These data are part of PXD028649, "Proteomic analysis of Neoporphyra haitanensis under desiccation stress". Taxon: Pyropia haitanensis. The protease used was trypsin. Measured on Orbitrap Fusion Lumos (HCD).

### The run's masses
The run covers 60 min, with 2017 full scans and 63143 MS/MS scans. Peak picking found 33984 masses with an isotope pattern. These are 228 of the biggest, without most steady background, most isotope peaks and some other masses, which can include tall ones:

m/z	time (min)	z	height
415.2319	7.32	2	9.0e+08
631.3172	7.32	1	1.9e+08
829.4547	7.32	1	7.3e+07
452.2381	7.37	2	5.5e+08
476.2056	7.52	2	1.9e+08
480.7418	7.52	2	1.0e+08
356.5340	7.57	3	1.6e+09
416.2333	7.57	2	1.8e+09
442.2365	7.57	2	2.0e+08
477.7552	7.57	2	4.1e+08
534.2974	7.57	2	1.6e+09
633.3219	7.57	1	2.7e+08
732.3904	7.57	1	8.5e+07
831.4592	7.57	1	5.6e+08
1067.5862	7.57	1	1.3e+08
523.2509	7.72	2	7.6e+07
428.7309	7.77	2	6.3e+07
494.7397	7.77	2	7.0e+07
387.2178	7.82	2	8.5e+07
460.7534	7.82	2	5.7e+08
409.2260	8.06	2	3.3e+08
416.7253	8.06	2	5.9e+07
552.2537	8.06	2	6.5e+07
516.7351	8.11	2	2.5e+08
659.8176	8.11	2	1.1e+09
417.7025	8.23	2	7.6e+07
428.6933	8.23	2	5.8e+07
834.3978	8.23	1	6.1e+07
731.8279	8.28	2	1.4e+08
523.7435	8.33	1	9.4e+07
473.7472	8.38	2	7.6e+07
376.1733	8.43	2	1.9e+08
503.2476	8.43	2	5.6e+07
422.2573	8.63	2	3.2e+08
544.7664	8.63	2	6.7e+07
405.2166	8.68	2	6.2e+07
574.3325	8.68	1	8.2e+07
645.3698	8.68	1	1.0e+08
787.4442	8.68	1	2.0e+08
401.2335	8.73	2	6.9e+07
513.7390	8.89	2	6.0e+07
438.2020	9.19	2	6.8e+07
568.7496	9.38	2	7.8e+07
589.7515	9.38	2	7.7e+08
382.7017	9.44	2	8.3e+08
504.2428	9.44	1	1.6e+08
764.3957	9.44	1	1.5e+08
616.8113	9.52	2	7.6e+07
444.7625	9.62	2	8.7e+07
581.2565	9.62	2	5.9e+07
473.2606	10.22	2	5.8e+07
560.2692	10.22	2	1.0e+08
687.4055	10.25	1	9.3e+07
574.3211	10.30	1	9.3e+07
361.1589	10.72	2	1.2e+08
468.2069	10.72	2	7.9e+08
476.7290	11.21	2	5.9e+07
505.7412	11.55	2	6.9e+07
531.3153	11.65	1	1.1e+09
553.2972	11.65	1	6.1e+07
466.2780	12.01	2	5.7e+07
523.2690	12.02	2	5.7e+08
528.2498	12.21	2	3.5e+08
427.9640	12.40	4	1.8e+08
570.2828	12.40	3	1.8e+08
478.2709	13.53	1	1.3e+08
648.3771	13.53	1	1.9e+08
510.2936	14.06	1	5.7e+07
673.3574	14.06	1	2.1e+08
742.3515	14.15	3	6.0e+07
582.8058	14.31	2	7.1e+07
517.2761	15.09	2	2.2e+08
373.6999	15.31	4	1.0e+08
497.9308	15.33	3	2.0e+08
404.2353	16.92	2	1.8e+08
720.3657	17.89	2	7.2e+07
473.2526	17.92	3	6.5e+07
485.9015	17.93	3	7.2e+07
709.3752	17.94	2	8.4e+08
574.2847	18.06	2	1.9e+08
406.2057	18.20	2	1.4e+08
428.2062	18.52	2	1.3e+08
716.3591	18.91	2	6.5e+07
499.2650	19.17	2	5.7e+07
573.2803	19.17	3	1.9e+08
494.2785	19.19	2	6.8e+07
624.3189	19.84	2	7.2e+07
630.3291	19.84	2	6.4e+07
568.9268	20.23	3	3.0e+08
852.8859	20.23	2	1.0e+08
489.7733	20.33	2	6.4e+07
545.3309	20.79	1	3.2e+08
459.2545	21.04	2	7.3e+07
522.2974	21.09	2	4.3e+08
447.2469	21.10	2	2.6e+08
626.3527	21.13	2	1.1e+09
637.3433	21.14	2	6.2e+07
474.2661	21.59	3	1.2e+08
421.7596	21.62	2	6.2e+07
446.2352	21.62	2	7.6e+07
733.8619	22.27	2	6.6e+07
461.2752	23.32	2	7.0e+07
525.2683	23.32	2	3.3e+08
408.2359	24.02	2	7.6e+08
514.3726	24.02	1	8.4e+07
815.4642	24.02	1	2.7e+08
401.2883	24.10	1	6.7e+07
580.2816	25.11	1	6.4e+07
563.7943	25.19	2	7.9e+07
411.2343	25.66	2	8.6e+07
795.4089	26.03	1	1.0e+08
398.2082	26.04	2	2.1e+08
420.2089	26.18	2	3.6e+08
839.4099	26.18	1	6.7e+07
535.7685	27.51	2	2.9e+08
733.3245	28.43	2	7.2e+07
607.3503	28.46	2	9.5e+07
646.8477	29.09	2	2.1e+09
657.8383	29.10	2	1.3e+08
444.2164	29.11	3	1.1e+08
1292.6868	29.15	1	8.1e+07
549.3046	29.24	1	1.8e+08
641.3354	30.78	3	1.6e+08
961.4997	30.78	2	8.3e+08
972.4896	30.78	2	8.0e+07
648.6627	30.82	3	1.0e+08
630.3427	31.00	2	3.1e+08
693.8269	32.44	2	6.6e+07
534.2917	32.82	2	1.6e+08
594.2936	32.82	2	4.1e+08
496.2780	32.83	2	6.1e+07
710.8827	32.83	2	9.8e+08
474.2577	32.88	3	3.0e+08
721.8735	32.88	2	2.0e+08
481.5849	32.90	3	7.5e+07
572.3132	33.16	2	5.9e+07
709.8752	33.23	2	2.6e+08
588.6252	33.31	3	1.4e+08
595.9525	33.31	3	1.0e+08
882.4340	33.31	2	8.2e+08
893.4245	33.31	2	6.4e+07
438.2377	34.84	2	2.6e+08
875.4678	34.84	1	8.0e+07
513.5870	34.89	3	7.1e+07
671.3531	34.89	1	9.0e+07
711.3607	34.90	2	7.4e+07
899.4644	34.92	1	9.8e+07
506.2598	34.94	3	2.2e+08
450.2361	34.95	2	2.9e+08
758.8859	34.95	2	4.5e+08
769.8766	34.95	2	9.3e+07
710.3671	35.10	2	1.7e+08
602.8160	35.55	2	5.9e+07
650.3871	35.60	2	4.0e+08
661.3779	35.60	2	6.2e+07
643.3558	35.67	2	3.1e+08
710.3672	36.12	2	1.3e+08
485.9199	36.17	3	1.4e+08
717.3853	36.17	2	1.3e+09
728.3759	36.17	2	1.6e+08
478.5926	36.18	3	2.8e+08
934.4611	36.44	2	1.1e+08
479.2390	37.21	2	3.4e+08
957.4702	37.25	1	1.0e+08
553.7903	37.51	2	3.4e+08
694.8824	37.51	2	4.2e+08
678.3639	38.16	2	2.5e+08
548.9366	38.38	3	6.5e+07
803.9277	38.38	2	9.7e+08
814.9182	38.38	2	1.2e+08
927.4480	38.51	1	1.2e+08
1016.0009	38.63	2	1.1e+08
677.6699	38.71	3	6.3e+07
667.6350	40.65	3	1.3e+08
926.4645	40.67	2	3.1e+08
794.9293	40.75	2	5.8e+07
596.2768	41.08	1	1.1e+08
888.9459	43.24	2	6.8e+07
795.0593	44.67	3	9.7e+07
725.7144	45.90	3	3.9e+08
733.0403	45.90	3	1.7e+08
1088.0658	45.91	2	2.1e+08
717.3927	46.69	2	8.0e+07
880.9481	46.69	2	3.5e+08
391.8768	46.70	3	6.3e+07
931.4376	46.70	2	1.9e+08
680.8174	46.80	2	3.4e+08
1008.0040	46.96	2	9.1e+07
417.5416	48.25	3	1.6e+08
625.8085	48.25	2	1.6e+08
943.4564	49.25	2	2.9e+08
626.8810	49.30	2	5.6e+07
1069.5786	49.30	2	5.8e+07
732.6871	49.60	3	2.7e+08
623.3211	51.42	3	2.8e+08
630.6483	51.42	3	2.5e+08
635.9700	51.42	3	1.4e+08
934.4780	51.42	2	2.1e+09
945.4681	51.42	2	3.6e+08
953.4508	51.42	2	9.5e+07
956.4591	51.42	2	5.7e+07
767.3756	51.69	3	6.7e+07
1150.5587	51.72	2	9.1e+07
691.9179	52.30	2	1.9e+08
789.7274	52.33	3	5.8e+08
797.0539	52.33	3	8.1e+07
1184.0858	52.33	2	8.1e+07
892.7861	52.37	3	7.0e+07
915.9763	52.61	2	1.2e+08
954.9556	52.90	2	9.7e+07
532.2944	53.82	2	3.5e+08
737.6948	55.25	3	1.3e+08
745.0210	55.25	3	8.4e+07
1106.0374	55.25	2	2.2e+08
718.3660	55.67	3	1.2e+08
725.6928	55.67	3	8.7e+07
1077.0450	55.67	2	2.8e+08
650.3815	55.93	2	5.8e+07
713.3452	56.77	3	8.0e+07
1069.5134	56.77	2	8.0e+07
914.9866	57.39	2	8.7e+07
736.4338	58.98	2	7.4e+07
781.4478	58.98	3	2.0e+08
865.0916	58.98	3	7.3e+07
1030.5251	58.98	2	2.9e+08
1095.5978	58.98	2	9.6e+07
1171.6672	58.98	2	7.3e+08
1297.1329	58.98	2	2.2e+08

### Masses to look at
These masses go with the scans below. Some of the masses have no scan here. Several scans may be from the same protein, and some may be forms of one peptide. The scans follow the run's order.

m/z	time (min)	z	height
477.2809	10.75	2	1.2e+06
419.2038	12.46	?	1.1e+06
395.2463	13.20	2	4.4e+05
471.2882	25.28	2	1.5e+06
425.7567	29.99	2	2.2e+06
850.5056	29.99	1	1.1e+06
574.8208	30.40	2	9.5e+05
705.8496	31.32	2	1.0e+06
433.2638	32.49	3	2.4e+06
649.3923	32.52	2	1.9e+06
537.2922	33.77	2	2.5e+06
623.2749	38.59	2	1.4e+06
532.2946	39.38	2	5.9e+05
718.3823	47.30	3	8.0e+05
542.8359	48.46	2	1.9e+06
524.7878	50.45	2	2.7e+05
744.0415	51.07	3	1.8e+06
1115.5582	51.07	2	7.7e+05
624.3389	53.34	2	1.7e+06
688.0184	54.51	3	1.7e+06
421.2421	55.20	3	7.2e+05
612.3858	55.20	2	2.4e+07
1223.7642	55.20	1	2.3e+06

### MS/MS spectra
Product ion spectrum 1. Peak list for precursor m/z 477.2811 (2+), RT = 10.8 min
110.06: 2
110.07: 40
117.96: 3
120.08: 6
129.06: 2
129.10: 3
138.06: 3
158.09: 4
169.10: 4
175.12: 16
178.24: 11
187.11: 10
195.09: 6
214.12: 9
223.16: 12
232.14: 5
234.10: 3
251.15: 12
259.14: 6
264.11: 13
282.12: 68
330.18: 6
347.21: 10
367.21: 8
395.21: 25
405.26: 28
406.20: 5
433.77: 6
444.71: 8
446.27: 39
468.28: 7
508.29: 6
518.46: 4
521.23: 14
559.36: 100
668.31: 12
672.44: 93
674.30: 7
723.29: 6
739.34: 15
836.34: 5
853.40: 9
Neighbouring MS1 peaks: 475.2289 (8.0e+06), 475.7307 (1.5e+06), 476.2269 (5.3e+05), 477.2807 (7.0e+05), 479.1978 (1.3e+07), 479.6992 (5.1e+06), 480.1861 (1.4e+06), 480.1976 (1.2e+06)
Candidate peptides: {"SGHLIVATR": "99%"}
Protein: Uncharacterized protein (I4F81_003490, A0ACC3BT72, Pyropia yezoensis)
What each peak is:
Imm-H: 110.07
y1-NH3: 158.09
y1: 175.12
internal GH: 195.09
internal HL-CO: 223.16
internal HL: 251.15
y2-NH3: 259.14
b3-H2O: 264.11
b3: 282.12
y3-NH3: 330.18
y3: 347.21
a4: 367.21
b4: 395.21
y7++: 405.26
y8++: 433.77
y4: 446.27
precursor-H2O++: 468.28
b5: 508.29
y5: 559.36
y6: 672.44

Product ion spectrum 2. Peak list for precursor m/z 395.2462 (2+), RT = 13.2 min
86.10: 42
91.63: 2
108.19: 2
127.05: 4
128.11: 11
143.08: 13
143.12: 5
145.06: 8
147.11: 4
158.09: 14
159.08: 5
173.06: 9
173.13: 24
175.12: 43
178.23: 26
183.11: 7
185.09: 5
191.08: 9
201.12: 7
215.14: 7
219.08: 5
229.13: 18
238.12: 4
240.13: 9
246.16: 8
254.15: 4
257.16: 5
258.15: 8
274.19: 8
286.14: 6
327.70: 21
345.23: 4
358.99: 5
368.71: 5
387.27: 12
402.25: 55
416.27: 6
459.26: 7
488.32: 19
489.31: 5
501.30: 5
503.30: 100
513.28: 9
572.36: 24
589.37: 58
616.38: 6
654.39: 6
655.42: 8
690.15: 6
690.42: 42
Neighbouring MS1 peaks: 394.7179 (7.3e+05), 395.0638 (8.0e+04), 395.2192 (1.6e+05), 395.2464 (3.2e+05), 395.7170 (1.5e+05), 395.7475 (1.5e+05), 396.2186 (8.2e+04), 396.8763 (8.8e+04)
Candidate peptides: {"VTTTLVR": "98%"}
Protein: Uncharacterized protein (I4F81_012651, A0ACC3CK06, Pyropia yezoensis)
What each peak is:
Imm-L/I: 86.10
y1-NH3: 158.09
a2: 173.13
y1: 175.12
b2-H2O: 183.11
b2: 201.12
y2-NH3: 257.16
y2: 274.19
y3: 387.27
y4: 488.32
y5: 589.37
y6: 690.42

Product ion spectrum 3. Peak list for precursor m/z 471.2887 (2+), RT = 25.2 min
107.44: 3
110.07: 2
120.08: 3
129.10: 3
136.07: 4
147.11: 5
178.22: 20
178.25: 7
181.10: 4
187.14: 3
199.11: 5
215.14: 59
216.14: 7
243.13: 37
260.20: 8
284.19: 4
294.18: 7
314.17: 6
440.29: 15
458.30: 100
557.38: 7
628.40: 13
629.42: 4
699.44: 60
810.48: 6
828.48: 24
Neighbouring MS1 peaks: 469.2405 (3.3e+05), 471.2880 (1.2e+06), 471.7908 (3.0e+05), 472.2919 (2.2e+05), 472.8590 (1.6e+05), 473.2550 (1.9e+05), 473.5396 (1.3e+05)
Candidate peptides: {"IEAAVPTIK": "99%"}
Protein: Uncharacterized protein (I4F81_005935, A0ACC3C0A8, Pyropia yezoensis)
What each peak is:
y1-H2O: 129.10
y1: 147.11
internal PT-H2O: 181.10
internal PT: 199.11
a2: 215.14
b2: 243.13
y2: 260.20
b3: 314.17
y4-H2O: 440.29
y4: 458.30
y6: 628.40
y7: 699.44
y8-H2O: 810.48
y8: 828.48

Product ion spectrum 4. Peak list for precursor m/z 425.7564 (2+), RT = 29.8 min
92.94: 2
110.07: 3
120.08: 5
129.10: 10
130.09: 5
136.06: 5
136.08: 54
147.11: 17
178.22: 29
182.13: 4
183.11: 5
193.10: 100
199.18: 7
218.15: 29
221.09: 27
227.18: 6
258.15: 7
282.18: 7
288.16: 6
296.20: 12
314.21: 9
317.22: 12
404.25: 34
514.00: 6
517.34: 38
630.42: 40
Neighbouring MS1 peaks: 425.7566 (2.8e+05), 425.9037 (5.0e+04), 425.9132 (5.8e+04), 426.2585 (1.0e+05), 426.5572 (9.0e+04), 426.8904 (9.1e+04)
Candidate peptides: {"GYLLSVAK": "99%"}
Protein: Photosystem I reaction center subunit III (psaF, Q1XDU4, Pyropia yezoensis)
What each peak is:
y1-H2O: 129.10
y1-NH3: 130.09
Imm-Y: 136.08
y1: 147.11
a2: 193.10
internal LL-CO: 199.18
y2: 218.15
b2: 221.09
internal LL: 227.18
internal SVA: 258.15
internal LLS-H2O: 296.20
internal LLS: 314.21
y3: 317.22
y4: 404.25
y5: 517.34
y6: 630.42

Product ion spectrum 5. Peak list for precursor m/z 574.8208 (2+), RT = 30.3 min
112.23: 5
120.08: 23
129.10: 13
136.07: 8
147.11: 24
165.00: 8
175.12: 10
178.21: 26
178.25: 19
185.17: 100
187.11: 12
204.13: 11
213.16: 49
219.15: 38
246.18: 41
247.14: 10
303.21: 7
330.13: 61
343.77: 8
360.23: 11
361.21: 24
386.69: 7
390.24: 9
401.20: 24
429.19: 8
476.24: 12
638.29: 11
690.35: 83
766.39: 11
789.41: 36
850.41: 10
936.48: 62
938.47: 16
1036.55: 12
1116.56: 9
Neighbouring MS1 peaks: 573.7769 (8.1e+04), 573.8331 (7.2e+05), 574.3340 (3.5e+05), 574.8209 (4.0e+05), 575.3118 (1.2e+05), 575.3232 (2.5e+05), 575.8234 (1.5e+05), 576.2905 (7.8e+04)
Candidate peptides: {"LVFVGDQSVGK": "99%"}
Protein: Uncharacterized protein (I4F81_002814, A0ACC3BR54, Pyropia yezoensis)
What each peak is:
Imm-F: 120.08
y1-H2O: 129.10
y1: 147.11
a2: 185.17
y2-NH3: 187.11
y2: 204.13
b2: 213.16
internal VF-CO: 219.15
internal VF: 247.14
y3: 303.21
b3: 360.23
y4: 390.24
y7: 690.35
y8: 789.41
y9: 936.48

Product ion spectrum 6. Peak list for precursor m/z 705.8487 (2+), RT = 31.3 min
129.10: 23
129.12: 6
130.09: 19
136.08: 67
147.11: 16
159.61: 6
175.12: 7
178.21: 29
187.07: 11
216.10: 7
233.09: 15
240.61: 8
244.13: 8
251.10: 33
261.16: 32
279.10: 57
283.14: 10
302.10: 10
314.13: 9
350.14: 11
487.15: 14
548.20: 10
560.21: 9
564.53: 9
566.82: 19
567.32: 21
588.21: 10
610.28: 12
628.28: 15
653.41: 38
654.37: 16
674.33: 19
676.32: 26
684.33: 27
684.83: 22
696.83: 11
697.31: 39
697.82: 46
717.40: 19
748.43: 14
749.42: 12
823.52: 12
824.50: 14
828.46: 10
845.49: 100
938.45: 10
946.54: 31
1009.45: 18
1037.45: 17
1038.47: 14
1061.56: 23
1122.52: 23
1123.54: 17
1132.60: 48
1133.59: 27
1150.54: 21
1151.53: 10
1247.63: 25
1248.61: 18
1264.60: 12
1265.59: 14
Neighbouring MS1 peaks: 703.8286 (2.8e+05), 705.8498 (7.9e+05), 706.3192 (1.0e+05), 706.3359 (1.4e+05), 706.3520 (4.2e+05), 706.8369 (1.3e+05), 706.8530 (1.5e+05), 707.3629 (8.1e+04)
Candidate peptides: {"YDADTPPALALNK + a sodium ion in place of a proton (+21.982 Da) (site open)": "90%"}
Protein: Photosystem I reaction center subunit III (psaF, Q1XDU4, Pyropia yezoensis)
What each peak is:
y1-H2O: 129.10
y1-NH3: 130.09
Imm-Y: 136.08
y1: 147.11
y2-NH3: 244.13
a2: 251.10
y2: 261.16
b2: 279.10
b3: 350.14
b4: 487.15
y8: 823.52
b10: 1037.45
y10: 1061.56
y11: 1132.60
b11: 1150.54
y12: 1247.63
b12: 1264.60
b12 iso1: 1265.59

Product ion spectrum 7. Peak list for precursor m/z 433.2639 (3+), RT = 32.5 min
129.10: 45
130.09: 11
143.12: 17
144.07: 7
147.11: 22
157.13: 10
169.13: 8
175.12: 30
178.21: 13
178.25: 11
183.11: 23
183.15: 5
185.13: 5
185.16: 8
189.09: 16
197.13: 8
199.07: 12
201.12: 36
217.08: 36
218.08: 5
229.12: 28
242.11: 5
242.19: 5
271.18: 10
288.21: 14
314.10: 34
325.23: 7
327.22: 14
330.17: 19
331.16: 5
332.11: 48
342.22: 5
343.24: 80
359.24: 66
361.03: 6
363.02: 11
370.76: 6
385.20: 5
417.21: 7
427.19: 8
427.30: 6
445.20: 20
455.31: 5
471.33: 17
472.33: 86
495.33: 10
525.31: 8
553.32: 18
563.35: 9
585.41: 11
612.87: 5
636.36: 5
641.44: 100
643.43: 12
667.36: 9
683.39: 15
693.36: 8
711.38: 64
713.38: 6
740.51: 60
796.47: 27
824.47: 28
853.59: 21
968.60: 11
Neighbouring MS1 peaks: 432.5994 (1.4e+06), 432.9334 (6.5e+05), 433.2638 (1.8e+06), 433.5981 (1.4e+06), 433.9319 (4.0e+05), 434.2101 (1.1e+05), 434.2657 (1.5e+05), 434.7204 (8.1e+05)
Candidate peptides: {"LDTDLVGLKPVK": "99%"}
Protein: Uncharacterized protein (I4F81_003490, A0ACC3BT72, Pyropia yezoensis)
What each peak is:
y1-H2O: 129.10
y1-NH3: 130.09
y1: 147.11
a2: 201.12
b2: 229.12
internal DTD-H2O: 314.10
y3-H2O: 325.23
b3: 330.17
internal DTD: 332.11
y3: 343.24
y7++: 370.76
b4-H2O: 427.19
y8++: 427.30
b4: 445.20
y4: 471.33
y6: 641.44
y7: 740.51
y8: 853.59

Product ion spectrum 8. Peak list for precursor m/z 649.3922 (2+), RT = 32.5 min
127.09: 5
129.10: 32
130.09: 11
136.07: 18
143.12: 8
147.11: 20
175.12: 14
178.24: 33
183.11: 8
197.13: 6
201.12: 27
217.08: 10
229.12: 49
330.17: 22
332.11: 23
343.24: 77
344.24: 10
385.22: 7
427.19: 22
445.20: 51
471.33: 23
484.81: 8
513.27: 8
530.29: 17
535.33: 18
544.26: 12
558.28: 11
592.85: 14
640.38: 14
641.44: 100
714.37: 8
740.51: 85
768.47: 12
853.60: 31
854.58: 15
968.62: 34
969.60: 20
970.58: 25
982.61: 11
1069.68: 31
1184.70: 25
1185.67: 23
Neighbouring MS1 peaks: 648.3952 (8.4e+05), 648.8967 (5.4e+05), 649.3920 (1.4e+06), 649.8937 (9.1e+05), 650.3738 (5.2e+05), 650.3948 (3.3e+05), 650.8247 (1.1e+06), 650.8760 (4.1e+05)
Same neutral mass as scan 7, in a different charge state and at about the same time. Recurring here: that scan's b3, b4, y1, y3, y4, y6, y7 and y8.
Candidate peptides: {"LDTDLVGLKPVK": "99%"}
Protein: Uncharacterized protein (I4F81_003490, A0ACC3BT72, Pyropia yezoensis)
What each peak is:
y1-H2O: 129.10
y1-NH3: 130.09
y1: 147.11
internal PV: 197.13
a2: 201.12
internal DT: 217.08
b2: 229.12
b3: 330.17
internal DTD: 332.11
y3: 343.24
b4-H2O: 427.19
b4: 445.20
y4: 471.33
y9++: 484.81
a5: 530.29
y10++: 535.33
b5: 558.28
y11++: 592.85
precursor-H2O++: 640.38
y6: 641.44
b7: 714.37
y7: 740.51
y8: 853.60
y9: 968.62
y10: 1069.68
y11: 1184.70

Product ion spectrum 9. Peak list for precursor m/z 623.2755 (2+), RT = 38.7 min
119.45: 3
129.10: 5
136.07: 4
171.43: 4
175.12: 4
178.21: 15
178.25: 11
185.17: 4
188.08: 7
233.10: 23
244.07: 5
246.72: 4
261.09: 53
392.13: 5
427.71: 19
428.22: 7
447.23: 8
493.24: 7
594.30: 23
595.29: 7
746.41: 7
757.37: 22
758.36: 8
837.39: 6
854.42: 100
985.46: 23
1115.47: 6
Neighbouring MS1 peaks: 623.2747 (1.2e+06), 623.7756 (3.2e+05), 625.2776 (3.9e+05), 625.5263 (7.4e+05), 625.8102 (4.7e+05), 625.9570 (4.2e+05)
Candidate peptides: {"MEMPYFSNAR": "99%"}
Protein: Uncharacterized protein (I4F81_003490, A0ACC3BT72, Pyropia yezoensis)
What each peak is:
Imm-Y: 136.07
y1: 175.12
a2: 233.10
b2: 261.09
b3: 392.13
y7++: 427.71
y4: 447.23
y8++: 493.24
y5: 594.30
y6: 757.37
y7-NH3: 837.39
y7: 854.42
y8: 985.46

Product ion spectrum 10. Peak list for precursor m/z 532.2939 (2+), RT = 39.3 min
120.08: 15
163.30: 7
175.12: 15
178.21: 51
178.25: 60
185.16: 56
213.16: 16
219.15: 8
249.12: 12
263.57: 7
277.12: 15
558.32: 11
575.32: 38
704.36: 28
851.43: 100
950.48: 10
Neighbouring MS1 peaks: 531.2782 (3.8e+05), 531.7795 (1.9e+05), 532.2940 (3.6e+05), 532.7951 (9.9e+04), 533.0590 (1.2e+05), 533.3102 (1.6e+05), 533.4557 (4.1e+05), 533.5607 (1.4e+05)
Candidate peptides: {"LVFEALSER": "95%"}
Protein: Uncharacterized protein (I4F81_012068, A0ACC3CHB7, Pyropia yezoensis)
What each peak is:
Imm-F: 120.08
y1: 175.12
a2: 185.16
b2: 213.16
internal FE: 277.12
y5: 575.32
y6: 704.36
y7: 851.43

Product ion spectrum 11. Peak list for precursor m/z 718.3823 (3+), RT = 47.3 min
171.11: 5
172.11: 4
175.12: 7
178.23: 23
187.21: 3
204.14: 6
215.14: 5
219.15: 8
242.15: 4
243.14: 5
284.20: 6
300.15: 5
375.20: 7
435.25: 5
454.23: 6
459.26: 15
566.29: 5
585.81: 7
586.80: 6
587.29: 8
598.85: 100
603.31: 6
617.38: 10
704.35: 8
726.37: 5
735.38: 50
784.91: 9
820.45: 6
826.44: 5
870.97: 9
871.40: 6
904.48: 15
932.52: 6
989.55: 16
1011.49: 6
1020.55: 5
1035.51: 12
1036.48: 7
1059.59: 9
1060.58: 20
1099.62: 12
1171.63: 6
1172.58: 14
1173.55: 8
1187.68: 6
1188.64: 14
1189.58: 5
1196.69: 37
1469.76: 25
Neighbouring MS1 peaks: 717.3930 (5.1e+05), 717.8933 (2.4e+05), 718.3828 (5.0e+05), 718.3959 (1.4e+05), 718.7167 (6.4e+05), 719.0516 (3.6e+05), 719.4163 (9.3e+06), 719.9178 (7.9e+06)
Candidate peptides: {"LGLETAVPSLHMSLTGSPGTGK": "99%"}
Protein: Uncharacterized protein (I4F81_003490, A0ACC3BT72, Pyropia yezoensis)
What each peak is:
b2: 171.11
y2: 204.14
b3: 284.20
y5: 459.26
y12++: 586.80
y7: 603.31
y8: 704.35
y15-H2O++: 726.37
y15++: 735.38
y16++: 784.91
y10: 904.48
y11: 1035.51
y12: 1172.58
y15: 1469.76

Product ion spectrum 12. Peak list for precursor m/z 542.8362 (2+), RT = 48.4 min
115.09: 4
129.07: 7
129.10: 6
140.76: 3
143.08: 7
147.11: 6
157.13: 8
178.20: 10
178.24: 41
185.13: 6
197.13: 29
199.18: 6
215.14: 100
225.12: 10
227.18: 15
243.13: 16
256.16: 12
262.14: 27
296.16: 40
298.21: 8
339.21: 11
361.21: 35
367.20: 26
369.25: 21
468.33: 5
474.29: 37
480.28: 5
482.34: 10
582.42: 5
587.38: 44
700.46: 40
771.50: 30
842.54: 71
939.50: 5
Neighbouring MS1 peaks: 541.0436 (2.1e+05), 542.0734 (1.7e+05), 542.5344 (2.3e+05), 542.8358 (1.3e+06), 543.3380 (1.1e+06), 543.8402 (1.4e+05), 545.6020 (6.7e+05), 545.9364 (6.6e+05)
Candidate peptides: {"EIAALLIVDK": "99%"}
Protein: Uncharacterized protein (I4F81_003490, A0ACC3BT72, Pyropia yezoensis)
What each peak is:
internal AA-CO: 115.09
y1-H2O: 129.10
internal AA: 143.08
y1: 147.11
internal IA-CO: 157.13
internal IA: 185.13
internal LL-CO: 199.18
a2: 215.14
b2-H2O: 225.12
internal LL: 227.18
b2: 243.13
internal IAA: 256.16
y2: 262.14
b3-H2O: 296.16
internal ALL: 298.21
y3: 361.21
b4-H2O: 367.20
internal IAAL: 369.25
y4: 474.29
y5: 587.38
y6: 700.46
y7: 771.50
y8: 842.54

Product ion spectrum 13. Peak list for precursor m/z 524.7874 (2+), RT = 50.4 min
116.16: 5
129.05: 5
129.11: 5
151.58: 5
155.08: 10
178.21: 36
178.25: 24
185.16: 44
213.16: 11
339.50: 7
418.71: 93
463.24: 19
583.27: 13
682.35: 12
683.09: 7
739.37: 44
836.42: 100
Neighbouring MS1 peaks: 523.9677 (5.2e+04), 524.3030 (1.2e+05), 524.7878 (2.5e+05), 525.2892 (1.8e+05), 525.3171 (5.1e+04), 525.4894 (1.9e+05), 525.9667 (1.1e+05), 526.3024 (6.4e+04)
Candidate peptides: {"VLPGVAALTDA and a sodium ion in place of a proton (+21.982 Da), position not fixed by the fragments": "40%", "none of these": "60%"}
Protein: Uncharacterized protein (I4F81_005935, A0ACC3C0A8, Pyropia yezoensis), if the peptide is right
What each peak is:
internal PG: 155.08
a2: 185.16
b2: 213.16
y6: 583.27
y7: 682.35
y8: 739.37
y9: 836.42

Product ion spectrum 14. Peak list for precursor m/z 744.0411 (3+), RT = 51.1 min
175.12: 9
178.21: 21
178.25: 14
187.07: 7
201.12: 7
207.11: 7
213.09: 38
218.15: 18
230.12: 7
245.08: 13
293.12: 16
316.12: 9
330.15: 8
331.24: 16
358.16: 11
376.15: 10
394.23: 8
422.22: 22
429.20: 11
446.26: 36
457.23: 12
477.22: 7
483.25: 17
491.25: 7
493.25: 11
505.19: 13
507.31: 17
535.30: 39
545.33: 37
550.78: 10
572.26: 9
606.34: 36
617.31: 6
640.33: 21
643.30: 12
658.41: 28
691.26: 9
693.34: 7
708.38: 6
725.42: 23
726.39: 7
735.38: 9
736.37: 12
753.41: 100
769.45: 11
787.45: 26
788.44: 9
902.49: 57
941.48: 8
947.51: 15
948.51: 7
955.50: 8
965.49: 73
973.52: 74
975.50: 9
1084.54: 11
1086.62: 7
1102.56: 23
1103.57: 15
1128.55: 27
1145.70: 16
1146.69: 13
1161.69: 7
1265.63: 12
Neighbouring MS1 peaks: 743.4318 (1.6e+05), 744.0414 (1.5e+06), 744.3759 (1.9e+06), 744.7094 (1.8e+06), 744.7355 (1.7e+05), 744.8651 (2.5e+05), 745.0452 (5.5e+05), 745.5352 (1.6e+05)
Candidate peptides: {"IGNHIAFPDYEADELVDIAK": "99%"}
Protein: Uncharacterized protein (I4F81_003490, A0ACC3BT72, Pyropia yezoensis)
What each peak is:
internal AD: 187.07
y2-NH3: 201.12
internal PD: 213.09
y2: 218.15
internal DE: 245.08
internal YE: 293.12
y3: 331.24
internal DEL: 358.16
internal PDY: 376.15
y7++: 394.23
b4: 422.22
internal ADEL: 429.20
y4: 446.26
internal DELV: 457.23
b9++: 483.25
a5: 507.31
b5: 535.30
y5: 545.33
b6: 606.34
y6: 658.41
internal PDYEAD: 691.26
a7: 725.42
b7-H2O: 735.38
b7-NH3: 736.37
b7: 753.41
y7-H2O: 769.45
y7: 787.45
y8: 902.49
y9-H2O: 955.50
b9: 965.49
y9: 973.52
y10-H2O: 1084.54
y10: 1102.56
b10: 1128.55
y11: 1265.63

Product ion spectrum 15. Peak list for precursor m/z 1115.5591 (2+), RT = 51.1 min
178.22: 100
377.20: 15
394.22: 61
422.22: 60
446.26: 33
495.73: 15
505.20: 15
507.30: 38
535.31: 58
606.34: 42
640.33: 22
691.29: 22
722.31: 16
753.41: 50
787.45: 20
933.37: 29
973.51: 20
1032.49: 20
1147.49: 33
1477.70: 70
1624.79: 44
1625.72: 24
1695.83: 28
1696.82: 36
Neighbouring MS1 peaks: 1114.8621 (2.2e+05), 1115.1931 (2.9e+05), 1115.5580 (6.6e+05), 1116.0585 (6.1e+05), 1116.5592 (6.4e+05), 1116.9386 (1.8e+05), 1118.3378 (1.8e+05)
The same neutral mass as scan 14, in a different charge state and at about the same time. Recurring here: that scan's b4, b5, b6, b7, y4, y7 and y9.
Candidate peptides: {"IGNHIAFPDYEADELVDIAK": "90%"}
Protein: Uncharacterized protein (I4F81_003490, A0ACC3BT72, Pyropia yezoensis)
What each peak is:
a4: 394.22
b4: 422.22
y4: 446.26
a5: 507.30
b5: 535.31
b6: 606.34
b7: 753.41
y7: 787.45
y9: 973.51
y13: 1477.70
y14: 1624.79
y15: 1695.83
y15 iso1: 1696.82

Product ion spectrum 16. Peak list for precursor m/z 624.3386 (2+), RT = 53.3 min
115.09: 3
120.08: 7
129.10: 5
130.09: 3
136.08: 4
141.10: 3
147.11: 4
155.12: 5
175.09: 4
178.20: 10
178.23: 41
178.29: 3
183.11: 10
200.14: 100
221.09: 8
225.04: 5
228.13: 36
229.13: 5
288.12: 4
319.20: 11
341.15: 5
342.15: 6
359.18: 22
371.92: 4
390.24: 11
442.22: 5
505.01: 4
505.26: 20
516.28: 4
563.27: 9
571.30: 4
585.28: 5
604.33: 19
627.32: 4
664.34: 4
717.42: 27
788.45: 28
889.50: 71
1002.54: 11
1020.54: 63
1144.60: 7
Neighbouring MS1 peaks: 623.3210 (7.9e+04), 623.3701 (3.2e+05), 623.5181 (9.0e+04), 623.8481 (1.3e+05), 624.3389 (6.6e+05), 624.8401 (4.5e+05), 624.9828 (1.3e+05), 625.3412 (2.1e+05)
Candidate peptides: {"NLMTALVDATAK": "99%"}
Protein: Uncharacterized protein (I4F81_005935, A0ACC3C0A8, Pyropia yezoensis)
What each peak is:
y1-H2O: 129.10
y1-NH3: 130.09
y1: 147.11
a2: 200.14
b2: 228.13
internal DAT: 288.12
y3: 319.20
b3-NH3: 342.15
b3: 359.18
y4: 390.24
y5: 505.26
y6: 604.33
b6-NH3: 627.32
y7: 717.42
y8: 788.45
y9: 889.50
y10-H2O: 1002.54
y10: 1020.54

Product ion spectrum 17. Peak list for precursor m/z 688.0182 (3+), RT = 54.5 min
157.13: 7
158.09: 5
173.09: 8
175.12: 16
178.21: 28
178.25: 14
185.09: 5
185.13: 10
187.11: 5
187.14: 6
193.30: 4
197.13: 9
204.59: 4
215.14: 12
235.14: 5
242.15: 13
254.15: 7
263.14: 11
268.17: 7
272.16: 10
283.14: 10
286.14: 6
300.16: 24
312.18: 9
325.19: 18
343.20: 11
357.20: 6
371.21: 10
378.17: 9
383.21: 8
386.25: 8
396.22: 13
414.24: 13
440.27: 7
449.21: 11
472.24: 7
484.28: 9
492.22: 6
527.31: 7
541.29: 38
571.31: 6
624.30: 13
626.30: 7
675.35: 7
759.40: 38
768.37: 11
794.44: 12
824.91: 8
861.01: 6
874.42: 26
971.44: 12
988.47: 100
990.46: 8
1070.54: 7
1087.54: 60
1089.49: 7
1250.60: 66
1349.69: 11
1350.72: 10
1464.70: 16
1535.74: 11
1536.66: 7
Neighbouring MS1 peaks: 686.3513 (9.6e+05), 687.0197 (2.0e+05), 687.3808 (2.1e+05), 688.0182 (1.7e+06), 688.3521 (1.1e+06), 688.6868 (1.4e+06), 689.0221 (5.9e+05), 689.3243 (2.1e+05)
Candidate peptides: {"AGLTALADVYVNDAFGTAHR": "99%"}
Protein: Uncharacterized protein (I4F81_005935, A0ACC3C0A8, Pyropia yezoensis)
What each peak is:
internal AL-CO: 157.13
y1-NH3: 158.09
internal TA: 173.09
y1: 175.12
internal AL: 185.13
internal LT-H2O: 197.13
internal LT: 215.14
internal VY-CO: 235.14
b3: 242.15
internal GLT-H2O: 254.15
internal VY: 263.14
internal GLT: 272.16
internal LAD: 300.16
y2: 312.18
b4-H2O: 325.19
b4: 343.20
internal DVY: 378.17
y3: 383.21
b5-H2O: 396.22
b5: 414.24
internal ADVY: 449.21
b6: 527.31
y5: 541.29
y12++: 675.35
y7: 759.40
y14++: 768.37
b9-H2O: 794.44
y15++: 824.91
y8: 874.42
y9-NH3: 971.44
y9: 988.47
y10: 1087.54
y11: 1250.60
y12: 1349.69
y13: 1464.70
y14: 1535.74

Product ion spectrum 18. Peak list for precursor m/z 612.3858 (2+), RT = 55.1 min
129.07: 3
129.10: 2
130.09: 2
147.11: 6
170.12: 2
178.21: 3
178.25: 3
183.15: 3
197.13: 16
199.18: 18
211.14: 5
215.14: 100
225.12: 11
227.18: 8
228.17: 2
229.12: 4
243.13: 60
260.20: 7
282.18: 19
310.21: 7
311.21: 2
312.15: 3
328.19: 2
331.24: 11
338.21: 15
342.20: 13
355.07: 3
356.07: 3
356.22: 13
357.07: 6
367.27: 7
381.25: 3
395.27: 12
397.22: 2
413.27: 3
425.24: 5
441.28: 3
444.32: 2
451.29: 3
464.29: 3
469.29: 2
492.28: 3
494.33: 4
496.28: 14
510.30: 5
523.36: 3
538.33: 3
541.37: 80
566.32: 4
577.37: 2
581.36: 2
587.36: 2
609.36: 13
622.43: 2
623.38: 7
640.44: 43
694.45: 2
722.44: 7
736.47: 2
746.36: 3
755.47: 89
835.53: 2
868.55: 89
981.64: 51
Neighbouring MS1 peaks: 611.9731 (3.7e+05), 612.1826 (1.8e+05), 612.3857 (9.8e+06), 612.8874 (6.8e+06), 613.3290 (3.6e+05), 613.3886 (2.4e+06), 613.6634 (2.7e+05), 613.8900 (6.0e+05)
Candidate peptides: {"EIILDVPLAIK": "99%"}
Protein: Photosystem I reaction center subunit III (psaF, Q1XDU4, Pyropia yezoensis)
What each peak is:
y1-H2O: 129.10
y1-NH3: 130.09
y1: 147.11
internal PL-CO: 183.15
internal VP: 197.13
internal II-CO: 199.18
internal PL: 211.14
a2: 215.14
b2-H2O: 225.12
internal II: 227.18
internal LD: 229.12
b2: 243.13
y2: 260.20
internal PLA: 282.18
internal VPL: 310.21
internal DVP: 312.15
internal LDV: 328.19
y3: 331.24
b3-H2O: 338.21
internal ILD: 342.20
b3: 356.22
internal VPLA: 381.25
internal PLAI: 395.27
internal LDVP: 425.24
y4: 444.32
b4-H2O: 451.29
y5: 541.37
b5-H2O: 566.32
y6: 640.44
y7: 755.47
y8: 868.55
y9: 981.64

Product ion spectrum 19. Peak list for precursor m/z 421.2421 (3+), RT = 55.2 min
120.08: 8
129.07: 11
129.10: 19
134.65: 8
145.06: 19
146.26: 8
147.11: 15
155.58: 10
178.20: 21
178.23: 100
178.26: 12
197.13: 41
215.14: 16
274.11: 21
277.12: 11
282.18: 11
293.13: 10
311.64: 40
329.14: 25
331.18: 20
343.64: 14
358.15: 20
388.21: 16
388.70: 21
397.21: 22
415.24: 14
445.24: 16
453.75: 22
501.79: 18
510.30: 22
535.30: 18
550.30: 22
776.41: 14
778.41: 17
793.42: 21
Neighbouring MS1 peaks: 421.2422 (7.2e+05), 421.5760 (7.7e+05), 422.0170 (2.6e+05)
Candidate peptides: {"EIILDVPLAIK plus a calcium ion in place of two protons (+37.947 Da), site not determined": "30%", "none of these": "70%"}
Protein: Photosystem I reaction center subunit III (psaF, Q1XDU4, Pyropia yezoensis), if the peptide is right
What each peak is:
y1-H2O: 129.10
y1: 147.11
a2: 215.14
y7-H2O++: 388.21
y7-NH3++: 388.70
y7++: 397.21
precursor-H2O+++: 415.24
y8-NH3++: 445.24
y8++: 453.75
y9-NH3++: 501.79
y9++: 510.30
y7: 793.42

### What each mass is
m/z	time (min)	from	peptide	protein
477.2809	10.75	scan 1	SGHLIVATR	Uncharacterized protein (A0ACC3BT72)
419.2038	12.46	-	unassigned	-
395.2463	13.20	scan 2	VTTTLVR	Uncharacterized protein (A0ACC3CK06)
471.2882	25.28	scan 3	IEAAVPTIK	Uncharacterized protein (A0ACC3C0A8)
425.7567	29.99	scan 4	GYLLSVAK	psaF
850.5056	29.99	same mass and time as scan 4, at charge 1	GYLLSVAK	psaF
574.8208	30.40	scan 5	LVFVGDQSVGK	Uncharacterized protein (A0ACC3BR54)
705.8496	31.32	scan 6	YDADTPPALALNK plus a sodium ion in place of a proton (+21.982 Da), site not determined	psaF
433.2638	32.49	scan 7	LDTDLVGLKPVK	Uncharacterized protein (A0ACC3BT72)
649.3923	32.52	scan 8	LDTDLVGLKPVK	Uncharacterized protein (A0ACC3BT72)
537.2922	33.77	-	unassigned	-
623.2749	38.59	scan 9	MEMPYFSNAR	Uncharacterized protein (A0ACC3BT72)
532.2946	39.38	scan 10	LVFEALSER	Uncharacterized protein (A0ACC3CHB7)
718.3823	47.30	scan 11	LGLETAVPSLHMSLTGSPGTGK	Uncharacterized protein (A0ACC3BT72)
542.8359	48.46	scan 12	EIAALLIVDK	Uncharacterized protein (A0ACC3BT72)
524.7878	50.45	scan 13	VLPGVAALTDA + a sodium ion in place of a proton (+21.982 Da) (site open) (only a guess)	Uncharacterized protein (A0ACC3C0A8), if the peptide is right
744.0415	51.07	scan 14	IGNHIAFPDYEADELVDIAK	Uncharacterized protein (A0ACC3BT72)
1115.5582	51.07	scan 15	IGNHIAFPDYEADELVDIAK	Uncharacterized protein (A0ACC3BT72)
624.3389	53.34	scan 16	NLMTALVDATAK	Uncharacterized protein (A0ACC3C0A8)
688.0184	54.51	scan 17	AGLTALADVYVNDAFGTAHR	Uncharacterized protein (A0ACC3C0A8)
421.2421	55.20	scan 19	EIILDVPLAIK plus a calcium ion in place of two protons (+37.947 Da), site not determined (only a guess)	psaF, if the peptide is right
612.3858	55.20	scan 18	EIILDVPLAIK	psaF
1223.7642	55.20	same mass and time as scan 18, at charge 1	EIILDVPLAIK	psaF

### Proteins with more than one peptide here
- Scans 1, 7, 8, 9, 11, 12, 14 and 15: 6 peptides of Uncharacterized protein (I4F81_003490, A0ACC3BT72, Pyropia yezoensis). These scans cover residues 117-128, 133-142, 147-168, 187-195, 283-302 and 328-337 of its 396 residues.
- Scans 3, 16 and 17: 3 peptides of Uncharacterized protein (I4F81_005935, A0ACC3C0A8, Pyropia yezoensis). These scans cover residues 39-47, 124-143 and 326-337 of its 390 residues. Scan 13 may belong here too.
- Scans 4, 6 and 18: 3 peptides of Photosystem I reaction center subunit III (psaF, Q1XDU4, Pyropia yezoensis). These scans cover residues 52-64, 123-130 and 138-148 of its 181 residues. Scan 19 may belong here too.